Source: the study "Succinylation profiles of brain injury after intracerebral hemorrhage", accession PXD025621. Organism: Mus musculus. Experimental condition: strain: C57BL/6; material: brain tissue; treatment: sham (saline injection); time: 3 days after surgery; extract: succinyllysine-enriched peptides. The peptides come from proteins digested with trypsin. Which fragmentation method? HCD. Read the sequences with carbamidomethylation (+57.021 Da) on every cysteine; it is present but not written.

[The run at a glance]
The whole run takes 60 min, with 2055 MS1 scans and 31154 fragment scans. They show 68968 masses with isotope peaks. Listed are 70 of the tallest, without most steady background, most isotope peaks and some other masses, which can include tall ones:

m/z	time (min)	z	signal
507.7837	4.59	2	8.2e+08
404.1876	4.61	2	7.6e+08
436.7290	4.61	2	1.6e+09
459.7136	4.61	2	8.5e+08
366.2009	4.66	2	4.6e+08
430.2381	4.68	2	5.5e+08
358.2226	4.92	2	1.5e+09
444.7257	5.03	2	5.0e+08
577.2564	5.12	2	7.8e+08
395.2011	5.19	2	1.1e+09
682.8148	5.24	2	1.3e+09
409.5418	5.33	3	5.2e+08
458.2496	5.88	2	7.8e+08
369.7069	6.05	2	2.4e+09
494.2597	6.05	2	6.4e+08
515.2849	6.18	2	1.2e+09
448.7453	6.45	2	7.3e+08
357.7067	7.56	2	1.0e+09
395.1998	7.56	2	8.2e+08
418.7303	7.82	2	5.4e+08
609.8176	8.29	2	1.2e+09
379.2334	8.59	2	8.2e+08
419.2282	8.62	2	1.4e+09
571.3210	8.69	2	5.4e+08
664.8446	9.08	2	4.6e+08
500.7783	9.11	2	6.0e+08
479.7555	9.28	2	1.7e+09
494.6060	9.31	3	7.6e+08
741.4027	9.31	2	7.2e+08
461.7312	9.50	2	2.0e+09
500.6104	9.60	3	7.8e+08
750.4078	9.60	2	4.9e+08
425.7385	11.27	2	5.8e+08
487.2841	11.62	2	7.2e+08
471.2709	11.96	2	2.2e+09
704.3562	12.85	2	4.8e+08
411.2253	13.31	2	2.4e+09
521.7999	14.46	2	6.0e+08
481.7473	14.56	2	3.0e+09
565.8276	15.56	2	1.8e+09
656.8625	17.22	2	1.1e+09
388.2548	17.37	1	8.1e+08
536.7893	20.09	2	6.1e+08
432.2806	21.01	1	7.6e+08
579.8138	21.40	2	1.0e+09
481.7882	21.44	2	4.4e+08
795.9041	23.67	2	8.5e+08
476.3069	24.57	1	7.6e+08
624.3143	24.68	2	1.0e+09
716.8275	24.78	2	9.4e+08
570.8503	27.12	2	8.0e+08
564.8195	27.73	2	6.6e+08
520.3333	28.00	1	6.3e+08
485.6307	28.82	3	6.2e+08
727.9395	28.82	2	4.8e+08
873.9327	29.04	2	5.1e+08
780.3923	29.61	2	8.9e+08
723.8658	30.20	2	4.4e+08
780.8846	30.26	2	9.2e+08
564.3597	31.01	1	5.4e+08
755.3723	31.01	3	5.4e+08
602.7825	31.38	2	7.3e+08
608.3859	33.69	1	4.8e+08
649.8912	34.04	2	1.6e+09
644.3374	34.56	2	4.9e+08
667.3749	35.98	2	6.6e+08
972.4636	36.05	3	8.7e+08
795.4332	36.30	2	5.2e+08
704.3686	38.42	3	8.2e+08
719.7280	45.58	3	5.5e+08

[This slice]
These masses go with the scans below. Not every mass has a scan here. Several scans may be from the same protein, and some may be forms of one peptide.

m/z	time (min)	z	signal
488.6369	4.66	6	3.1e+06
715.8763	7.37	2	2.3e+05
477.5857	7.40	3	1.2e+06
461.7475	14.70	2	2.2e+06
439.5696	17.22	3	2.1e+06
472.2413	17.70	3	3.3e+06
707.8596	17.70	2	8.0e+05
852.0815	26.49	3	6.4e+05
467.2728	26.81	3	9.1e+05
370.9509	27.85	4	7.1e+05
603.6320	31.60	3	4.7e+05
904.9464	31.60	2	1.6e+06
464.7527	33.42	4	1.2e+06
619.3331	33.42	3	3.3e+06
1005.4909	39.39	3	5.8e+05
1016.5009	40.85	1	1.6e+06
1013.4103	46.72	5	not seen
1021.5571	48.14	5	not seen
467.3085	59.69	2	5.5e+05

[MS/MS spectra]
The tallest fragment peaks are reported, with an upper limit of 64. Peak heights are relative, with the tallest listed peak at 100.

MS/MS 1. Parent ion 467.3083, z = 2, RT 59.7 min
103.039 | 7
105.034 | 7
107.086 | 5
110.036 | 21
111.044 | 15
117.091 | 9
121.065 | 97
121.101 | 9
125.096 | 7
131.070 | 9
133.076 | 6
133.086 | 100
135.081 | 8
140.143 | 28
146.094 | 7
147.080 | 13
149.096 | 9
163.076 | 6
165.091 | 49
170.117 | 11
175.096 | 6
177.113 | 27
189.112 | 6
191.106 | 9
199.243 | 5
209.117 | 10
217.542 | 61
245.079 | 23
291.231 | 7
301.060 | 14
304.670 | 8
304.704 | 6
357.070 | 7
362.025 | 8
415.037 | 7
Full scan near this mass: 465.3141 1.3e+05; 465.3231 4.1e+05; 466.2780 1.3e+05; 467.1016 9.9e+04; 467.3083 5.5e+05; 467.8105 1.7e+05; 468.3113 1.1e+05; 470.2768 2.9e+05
Marked peaks: -
Hits: no confident match

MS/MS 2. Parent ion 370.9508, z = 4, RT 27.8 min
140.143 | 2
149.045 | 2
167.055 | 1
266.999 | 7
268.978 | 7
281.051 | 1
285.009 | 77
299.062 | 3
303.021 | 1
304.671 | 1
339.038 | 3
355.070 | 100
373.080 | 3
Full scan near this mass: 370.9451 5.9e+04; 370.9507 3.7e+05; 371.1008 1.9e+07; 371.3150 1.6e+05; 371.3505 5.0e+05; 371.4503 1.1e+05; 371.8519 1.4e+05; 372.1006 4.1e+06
Marked peaks: -
Hits: unassigned

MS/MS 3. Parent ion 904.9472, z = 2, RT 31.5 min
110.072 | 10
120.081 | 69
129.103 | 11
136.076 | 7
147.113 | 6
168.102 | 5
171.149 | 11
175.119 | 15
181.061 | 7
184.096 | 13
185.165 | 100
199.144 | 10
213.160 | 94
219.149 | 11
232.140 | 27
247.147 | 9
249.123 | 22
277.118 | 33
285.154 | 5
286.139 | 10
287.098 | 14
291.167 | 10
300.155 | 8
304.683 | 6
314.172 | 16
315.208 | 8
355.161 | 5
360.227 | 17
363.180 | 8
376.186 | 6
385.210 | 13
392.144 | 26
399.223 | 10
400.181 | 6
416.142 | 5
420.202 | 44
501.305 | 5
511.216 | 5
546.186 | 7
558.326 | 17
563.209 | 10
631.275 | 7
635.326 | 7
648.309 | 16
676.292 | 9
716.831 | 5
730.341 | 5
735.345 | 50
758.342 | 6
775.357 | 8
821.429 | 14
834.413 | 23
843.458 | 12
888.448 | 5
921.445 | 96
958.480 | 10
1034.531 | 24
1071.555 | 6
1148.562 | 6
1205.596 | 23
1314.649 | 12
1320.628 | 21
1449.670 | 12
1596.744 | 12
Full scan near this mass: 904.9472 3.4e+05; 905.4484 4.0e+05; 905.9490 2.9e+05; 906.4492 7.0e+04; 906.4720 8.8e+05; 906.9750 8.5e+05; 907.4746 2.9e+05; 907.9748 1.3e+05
Marked peaks: 175.119 y1; 232.140 y2; 363.180 y3; 420.202 y4; 648.309 y5; 735.345 y6; 834.413 y7; 921.445 y8; 1034.531 y9; 1148.562 y10; 1205.596 y11; 1320.628 y12; 1449.670 y13; 1596.744 y14; 213.160 b2; 360.227 b3; 775.357 b7; 888.448 b8; 716.831 y13-NH3^2; 758.342 b7-NH3; 185.165 a2; 249.123 int(FE-CO); 277.118 int(FE); 285.154 int(GNI); 286.139 int(K[Succinyl]G); 287.098 int(DGN); 376.186 int(VFE); 392.144 int(FED); 400.181 int(DGNI); 416.142 int(EDGN); 120.081 F immonium
Hits: {"IVFEDGNISVSK[Succinyl]GMGR": "99%"}
Protein: Dihydropyrimidinase-related protein 1 (Crmp1, P97427)

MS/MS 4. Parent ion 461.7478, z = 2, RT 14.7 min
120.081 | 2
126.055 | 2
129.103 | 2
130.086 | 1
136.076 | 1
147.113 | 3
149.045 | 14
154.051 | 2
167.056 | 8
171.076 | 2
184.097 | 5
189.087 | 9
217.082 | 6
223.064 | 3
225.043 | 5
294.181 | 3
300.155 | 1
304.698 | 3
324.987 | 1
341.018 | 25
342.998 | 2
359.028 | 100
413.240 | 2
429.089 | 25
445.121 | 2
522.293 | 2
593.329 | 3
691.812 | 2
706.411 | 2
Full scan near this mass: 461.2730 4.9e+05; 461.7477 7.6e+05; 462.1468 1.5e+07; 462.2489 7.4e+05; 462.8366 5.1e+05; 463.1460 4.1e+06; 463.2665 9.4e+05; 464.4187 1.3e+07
Marked peaks: 147.113 y1; 294.181 y2; 522.293 y3; 593.329 y4; 706.411 y5; 217.082 b2; 129.103 y1-H2O; 130.086 y1-NH3; 189.087 a2; 120.081 F immonium
Hits: {"SELAK[Succinyl]FK": "90%"}
Protein: Septin-6 (Septin6, Q9R1T4)

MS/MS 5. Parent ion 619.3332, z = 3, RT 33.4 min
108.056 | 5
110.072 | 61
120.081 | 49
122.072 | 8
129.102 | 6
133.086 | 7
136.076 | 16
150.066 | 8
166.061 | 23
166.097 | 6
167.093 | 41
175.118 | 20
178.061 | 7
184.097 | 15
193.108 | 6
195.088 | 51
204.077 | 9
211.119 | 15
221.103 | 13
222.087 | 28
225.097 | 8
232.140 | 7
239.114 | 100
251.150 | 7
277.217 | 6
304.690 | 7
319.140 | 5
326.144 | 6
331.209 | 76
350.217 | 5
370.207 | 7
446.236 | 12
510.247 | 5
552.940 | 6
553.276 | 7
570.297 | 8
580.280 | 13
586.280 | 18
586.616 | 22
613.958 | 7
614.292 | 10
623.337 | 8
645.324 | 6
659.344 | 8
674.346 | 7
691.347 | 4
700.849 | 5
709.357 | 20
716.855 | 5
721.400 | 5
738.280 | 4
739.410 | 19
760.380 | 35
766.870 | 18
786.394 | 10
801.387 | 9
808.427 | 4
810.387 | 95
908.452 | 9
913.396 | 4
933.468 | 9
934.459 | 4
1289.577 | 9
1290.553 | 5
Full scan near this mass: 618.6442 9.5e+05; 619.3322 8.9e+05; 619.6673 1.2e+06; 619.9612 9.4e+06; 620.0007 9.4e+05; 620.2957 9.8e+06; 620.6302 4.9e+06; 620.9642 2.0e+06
Marked peaks: 739.410 y7; 370.207 y7^2; 251.150 b2; 350.217 b3; 510.247 b4; 623.337 b5; 786.394 b6; 933.468 b7; 129.102 y1-H2O; 721.400 y7-H2O; 110.072 H immonium; 120.081 F immonium; 136.076 Y immonium
Hits: {"IHVCLYFIAPTGHSLK": "90%"}
Protein: Septin-6 (Septin6, Q9R1T4)

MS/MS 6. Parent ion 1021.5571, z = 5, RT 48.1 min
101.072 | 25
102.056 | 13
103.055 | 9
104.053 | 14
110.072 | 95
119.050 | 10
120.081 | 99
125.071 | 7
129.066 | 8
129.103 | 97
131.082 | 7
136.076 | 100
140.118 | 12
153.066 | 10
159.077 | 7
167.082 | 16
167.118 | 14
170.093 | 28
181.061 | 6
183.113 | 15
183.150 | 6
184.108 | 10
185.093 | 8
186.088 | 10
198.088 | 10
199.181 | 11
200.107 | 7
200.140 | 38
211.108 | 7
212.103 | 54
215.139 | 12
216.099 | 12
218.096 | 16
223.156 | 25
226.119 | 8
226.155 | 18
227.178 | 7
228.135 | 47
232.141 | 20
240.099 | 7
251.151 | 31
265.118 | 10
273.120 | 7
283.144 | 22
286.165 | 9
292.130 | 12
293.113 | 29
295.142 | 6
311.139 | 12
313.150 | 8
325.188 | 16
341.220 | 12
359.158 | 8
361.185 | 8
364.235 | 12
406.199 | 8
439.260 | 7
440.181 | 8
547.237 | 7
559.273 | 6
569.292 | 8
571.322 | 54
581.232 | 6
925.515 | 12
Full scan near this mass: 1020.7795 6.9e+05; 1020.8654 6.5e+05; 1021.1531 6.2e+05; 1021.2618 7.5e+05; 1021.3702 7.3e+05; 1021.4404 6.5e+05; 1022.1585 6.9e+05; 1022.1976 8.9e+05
Marked peaks: -
Hits: unidentified

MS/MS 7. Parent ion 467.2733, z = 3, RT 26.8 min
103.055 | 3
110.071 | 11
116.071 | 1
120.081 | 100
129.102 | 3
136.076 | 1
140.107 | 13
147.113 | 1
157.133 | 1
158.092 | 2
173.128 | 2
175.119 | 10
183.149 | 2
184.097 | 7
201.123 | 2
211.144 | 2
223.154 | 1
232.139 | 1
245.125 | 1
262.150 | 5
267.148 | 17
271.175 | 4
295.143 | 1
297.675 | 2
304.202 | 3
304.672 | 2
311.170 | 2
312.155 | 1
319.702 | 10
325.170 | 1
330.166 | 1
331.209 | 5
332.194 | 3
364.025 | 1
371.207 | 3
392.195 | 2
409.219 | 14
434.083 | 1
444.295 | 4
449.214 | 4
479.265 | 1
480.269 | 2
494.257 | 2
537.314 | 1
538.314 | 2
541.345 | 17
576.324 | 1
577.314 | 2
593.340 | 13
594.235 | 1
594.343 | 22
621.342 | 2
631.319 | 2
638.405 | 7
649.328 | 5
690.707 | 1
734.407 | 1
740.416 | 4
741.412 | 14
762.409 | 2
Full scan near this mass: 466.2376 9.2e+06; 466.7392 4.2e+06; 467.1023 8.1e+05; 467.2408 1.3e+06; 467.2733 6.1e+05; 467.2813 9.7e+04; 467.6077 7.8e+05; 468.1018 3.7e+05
Marked peaks: -
Hits: no confident match

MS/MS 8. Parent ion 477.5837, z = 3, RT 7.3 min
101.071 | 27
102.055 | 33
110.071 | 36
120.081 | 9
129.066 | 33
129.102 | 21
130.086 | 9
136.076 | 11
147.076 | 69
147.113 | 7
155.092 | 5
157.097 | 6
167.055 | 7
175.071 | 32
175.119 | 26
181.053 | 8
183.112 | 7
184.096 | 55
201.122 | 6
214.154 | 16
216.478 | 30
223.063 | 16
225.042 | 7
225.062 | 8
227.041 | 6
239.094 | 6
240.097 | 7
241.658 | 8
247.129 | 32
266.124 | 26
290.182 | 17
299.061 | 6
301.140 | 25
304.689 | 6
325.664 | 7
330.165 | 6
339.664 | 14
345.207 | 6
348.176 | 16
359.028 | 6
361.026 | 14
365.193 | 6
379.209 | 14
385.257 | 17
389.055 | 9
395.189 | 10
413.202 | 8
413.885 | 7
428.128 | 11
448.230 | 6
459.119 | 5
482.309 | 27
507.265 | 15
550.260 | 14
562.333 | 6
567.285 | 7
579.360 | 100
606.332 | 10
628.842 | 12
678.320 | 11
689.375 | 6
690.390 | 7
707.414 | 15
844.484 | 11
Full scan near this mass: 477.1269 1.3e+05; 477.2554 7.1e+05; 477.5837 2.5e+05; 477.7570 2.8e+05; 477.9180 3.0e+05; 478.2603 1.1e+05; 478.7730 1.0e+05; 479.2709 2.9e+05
Marked peaks: 175.119 y1; 385.257 y3; 482.309 y4; 241.658 y4^2; 579.360 y5; 290.182 y5^2; 707.414 y6; 844.484 y7; 628.842 y10^2; 175.071 b2; 562.333 y5-NH3; 690.390 y6-NH3; 147.076 a2; 395.189 int(PSK[Succinyl]-H2O); 413.202 int(PSK[Succinyl]); 550.260 int(PSK[Succinyl]H); 678.320 int(PSK[Succinyl]HQ); 101.071 Q immonium; 110.071 H immonium
Hits: {"SSPSK[Succinyl]HQPPPIR": "99%"}
Protein: Dihydropyrimidinase-related protein 1 (Crmp1, P97427)

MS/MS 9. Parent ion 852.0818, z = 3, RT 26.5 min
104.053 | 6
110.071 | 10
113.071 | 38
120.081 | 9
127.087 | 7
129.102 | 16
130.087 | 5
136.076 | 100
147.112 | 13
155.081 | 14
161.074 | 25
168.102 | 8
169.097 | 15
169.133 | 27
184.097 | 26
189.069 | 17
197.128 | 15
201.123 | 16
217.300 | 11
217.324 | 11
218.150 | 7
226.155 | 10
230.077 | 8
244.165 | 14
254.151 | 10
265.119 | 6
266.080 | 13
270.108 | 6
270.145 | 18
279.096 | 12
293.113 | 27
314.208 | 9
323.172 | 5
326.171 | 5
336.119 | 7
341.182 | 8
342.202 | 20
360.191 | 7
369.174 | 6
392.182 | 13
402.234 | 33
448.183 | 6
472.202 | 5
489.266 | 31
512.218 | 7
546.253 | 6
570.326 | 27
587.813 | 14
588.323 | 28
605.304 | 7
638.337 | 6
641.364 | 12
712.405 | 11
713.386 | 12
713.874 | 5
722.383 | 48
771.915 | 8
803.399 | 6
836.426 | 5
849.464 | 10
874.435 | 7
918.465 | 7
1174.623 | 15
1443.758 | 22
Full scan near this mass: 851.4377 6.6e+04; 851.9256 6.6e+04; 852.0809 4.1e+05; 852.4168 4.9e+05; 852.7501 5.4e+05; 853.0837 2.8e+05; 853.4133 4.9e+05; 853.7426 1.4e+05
Marked peaks: 147.112 y1; 218.150 y2; 402.234 y4; 570.326 y6; 641.364 y7; 712.405 y8; 849.464 y9; 1174.623 y11; 587.813 y11^2; 638.337 y12^2; 1443.758 y14; 722.383 y14^2; 771.915 y15^2; 189.069 b2; 129.102 y1-H2O; 130.087 y1-NH3; 201.123 y2-NH3; 713.386 y14-H2O^2; 713.874 y14-NH3^2; 161.074 a2; 127.087 int(GP-CO); 155.081 int(GP); 169.097 int(PA); 169.133 int(PV-CO); 197.128 int(PV); 254.151 int(GPV); 265.119 int(YE-CO); 270.108 int(DGP); 270.145 int(PAT); 279.096 int(YD); 293.113 int(YE); 326.171 int(PK[Succinyl]); 336.119 int(YDG); 360.191 int(PVY); 369.174 int(DGPV); 392.182 int(VYE); 605.304 int(PK[Succinyl]HAA); 104.053 M immonium; 110.071 H immonium; 136.076 Y immonium
Hits: {"GMYDGPVYEVPATPK[Succinyl]HAAPAPSAK": "99%"}
Protein: Dihydropyrimidinase-related protein 1 (Crmp1, P97427)

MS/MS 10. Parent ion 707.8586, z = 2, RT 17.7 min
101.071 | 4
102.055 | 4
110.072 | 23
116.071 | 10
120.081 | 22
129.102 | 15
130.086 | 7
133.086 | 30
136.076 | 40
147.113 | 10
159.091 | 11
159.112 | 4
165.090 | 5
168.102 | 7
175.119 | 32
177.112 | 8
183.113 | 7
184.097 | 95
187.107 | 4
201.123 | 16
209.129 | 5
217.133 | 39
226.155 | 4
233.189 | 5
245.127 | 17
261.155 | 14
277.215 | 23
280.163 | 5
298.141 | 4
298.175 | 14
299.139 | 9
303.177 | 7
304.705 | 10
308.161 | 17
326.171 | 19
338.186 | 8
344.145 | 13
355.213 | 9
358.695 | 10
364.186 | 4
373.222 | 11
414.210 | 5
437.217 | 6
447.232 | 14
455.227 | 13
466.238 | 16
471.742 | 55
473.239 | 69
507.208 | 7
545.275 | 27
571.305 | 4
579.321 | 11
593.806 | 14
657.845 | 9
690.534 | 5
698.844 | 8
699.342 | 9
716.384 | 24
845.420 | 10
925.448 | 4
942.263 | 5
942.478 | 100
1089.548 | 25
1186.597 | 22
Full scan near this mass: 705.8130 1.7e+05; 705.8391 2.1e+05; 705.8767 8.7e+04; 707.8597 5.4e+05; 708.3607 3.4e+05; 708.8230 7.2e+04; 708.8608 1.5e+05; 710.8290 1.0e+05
Marked peaks: 175.119 y1; 303.177 y2; 466.238 y3; 579.321 y4; 716.384 y5; 358.695 y5^2; 845.420 y6; 942.478 y7; 471.742 y7^2; 1089.548 y8; 545.275 y8^2; 1186.597 y9; 593.806 y9^2; 326.171 b2; 473.239 b3; 699.342 b5; 414.210 y6-H2O^2; 925.448 y7-NH3; 308.161 b2-H2O; 455.227 b3-H2O; 201.123 a1; 298.175 a2; 698.844 p-H2O^2; 217.133 int(PF-CO); 245.127 int(PF); 101.071 Q immonium; 102.055 E immonium; 110.072 H immonium; 120.081 F immonium; 136.076 Y immonium
Hits: {"K[Succinyl]PFPEHLYQR": "99%"}
Protein: Dihydropyrimidinase-related protein 1 (Crmp1, P97427)

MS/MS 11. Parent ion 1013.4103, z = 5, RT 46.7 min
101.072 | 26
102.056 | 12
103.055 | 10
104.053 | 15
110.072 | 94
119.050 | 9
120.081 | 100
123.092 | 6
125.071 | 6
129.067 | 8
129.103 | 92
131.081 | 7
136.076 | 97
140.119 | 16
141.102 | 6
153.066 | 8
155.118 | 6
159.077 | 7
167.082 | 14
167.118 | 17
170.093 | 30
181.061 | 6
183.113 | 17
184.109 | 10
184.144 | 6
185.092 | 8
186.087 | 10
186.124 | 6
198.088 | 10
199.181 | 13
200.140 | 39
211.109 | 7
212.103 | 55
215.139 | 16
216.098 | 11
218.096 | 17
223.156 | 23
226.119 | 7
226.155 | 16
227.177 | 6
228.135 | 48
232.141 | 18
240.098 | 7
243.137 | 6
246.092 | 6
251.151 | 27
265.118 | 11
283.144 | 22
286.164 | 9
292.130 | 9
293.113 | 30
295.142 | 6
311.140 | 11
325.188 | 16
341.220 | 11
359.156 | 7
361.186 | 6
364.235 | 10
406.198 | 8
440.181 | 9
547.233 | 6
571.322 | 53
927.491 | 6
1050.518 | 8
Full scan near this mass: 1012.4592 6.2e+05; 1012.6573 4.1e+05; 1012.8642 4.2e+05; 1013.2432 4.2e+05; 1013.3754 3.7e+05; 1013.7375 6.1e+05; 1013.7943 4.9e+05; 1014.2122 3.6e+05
Marked peaks: -
Hits: unknown

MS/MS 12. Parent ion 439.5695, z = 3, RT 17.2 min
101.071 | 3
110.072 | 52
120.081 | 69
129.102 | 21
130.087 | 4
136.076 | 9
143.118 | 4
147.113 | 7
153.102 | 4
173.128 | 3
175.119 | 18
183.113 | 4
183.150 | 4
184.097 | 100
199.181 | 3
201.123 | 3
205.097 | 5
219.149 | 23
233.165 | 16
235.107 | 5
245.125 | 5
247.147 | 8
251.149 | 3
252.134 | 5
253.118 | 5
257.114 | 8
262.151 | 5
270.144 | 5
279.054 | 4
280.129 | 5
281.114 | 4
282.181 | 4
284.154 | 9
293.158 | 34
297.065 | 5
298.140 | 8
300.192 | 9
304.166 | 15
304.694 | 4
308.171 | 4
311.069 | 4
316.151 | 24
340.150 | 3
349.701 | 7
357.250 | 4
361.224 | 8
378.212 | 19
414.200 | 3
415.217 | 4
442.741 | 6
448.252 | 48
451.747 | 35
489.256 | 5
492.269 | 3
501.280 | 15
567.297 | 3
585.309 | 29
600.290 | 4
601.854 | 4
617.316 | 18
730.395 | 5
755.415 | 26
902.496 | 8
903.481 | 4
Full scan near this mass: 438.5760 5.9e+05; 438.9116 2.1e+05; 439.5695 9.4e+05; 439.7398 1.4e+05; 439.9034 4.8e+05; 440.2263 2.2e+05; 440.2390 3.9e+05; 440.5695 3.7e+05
Marked peaks: 175.119 y1; 262.151 y2; 361.224 y3; 448.252 y4; 585.309 y5; 293.158 y5^2; 349.701 y6^2; 755.415 y7; 378.212 y7^2; 451.747 y8^2; 501.280 y9^2; 316.151 b2; 415.217 b3; 245.125 y2-NH3; 567.297 y5-H2O; 284.154 y5-H2O^2; 442.741 y8-H2O^2; 492.269 y9-H2O^2; 298.140 b2-H2O; 205.097 int(FG); 251.149 int(LH); 304.166 int(VFG); 308.171 int(GLH); 110.072 H immonium; 120.081 F immonium
Hits: {"SK[Succinyl]VFGLHSVSR": "99%"}
Protein: Dihydropyrimidinase-related protein 1 (Crmp1, P97427)

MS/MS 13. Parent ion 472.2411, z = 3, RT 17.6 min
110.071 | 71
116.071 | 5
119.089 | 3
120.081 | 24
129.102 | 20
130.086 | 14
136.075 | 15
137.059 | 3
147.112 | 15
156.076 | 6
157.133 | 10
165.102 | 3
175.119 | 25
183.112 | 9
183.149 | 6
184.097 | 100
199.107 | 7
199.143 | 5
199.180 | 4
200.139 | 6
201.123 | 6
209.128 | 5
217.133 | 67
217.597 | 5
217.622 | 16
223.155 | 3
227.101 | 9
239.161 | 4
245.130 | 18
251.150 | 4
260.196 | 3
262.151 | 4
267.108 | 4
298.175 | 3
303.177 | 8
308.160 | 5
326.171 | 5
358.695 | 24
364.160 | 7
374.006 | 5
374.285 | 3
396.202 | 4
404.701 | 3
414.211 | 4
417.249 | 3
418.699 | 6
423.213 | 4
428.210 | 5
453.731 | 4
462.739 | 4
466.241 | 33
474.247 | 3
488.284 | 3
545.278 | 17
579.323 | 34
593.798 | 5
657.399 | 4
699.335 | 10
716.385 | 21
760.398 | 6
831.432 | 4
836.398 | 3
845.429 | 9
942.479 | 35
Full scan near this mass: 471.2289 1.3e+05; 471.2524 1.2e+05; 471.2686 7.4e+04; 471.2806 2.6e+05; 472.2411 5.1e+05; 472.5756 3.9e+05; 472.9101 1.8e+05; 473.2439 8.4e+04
Same neutral mass as scan 10, at another charge and at about the same time. Shared peaks include that scan's y3, y4, y5, y5^2, y6, y7, y8^2 and y9^2.
Marked peaks: 175.119 y1; 303.177 y2; 466.241 y3; 579.323 y4; 716.385 y5; 358.695 y5^2; 845.429 y6; 423.213 y6^2; 942.479 y7; 545.278 y8^2; 593.798 y9^2; 396.202 y9^3; 326.171 b2; 699.335 b5; 836.398 b6; 418.699 b6^2; 414.211 y6-H2O^2; 462.739 y7-H2O^2; 308.160 b2-H2O; 201.123 a1; 298.175 a2; 199.107 int(PE-CO); 217.133 int(PF-CO); 223.155 int(HL-CO); 227.101 int(PE); 245.130 int(PF); 251.150 int(HL); 267.108 int(EH); 364.160 int(PEH); 110.071 H immonium; 120.081 F immonium; 136.075 Y immonium
Hits: {"K[Succinyl]PFPEHLYQR": "99%"}
Protein: Dihydropyrimidinase-related protein 1 (Crmp1, P97427)

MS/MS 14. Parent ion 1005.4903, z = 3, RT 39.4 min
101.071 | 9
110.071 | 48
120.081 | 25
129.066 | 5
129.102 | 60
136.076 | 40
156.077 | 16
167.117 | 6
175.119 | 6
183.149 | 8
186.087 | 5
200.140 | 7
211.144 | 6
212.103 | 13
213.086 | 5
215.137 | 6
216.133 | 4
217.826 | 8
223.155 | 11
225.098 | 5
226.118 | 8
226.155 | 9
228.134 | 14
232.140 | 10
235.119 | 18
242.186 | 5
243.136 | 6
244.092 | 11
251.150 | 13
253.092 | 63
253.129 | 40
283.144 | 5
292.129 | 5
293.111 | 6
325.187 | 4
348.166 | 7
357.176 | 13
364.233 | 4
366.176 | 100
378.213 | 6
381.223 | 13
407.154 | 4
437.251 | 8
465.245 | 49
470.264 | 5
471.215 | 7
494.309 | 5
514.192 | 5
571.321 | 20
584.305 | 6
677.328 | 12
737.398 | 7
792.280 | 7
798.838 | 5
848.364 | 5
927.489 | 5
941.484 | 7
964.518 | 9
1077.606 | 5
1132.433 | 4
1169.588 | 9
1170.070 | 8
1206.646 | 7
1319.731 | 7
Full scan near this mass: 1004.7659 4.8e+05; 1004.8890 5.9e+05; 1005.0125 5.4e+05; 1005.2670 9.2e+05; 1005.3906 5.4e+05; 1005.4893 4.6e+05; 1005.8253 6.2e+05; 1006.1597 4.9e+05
Marked peaks: -
Hits: unassigned

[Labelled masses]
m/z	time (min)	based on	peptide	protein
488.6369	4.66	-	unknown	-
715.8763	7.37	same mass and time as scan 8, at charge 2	SSPSK[Succinyl]HQPPPIR	Crmp1
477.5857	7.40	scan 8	SSPSK[Succinyl]HQPPPIR	Crmp1
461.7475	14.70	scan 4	SELAK[Succinyl]FK	Septin6
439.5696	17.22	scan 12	SK[Succinyl]VFGLHSVSR	Crmp1
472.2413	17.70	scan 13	K[Succinyl]PFPEHLYQR	Crmp1
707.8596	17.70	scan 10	K[Succinyl]PFPEHLYQR	Crmp1
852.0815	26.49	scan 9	GMYDGPVYEVPATPK[Succinyl]HAAPAPSAK	Crmp1
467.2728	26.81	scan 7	unknown	-
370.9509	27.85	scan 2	unknown	-
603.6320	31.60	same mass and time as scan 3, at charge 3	IVFEDGNISVSK[Succinyl]GMGR	Crmp1
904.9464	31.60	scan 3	IVFEDGNISVSK[Succinyl]GMGR	Crmp1
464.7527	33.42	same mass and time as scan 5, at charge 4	IHVCLYFIAPTGHSLK	Septin6
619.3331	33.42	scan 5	IHVCLYFIAPTGHSLK	Septin6
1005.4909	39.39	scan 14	unknown	-
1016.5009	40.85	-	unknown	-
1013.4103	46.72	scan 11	unknown	-
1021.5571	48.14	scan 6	unknown	-
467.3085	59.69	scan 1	unknown	-

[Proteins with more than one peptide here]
- Scans 3, 8, 9, 10, 12 and 13: 5 peptides of Dihydropyrimidinase-related protein 1 (Crmp1, P97427). These scans cover residues 452-467, 472-481 and 486-532 of its 572 residues.
- Scans 4 and 5: 2 peptides of Septin-6 (Septin6, Q9R1T4). These scans cover residues 148-163 and 192-198 of its 434 residues.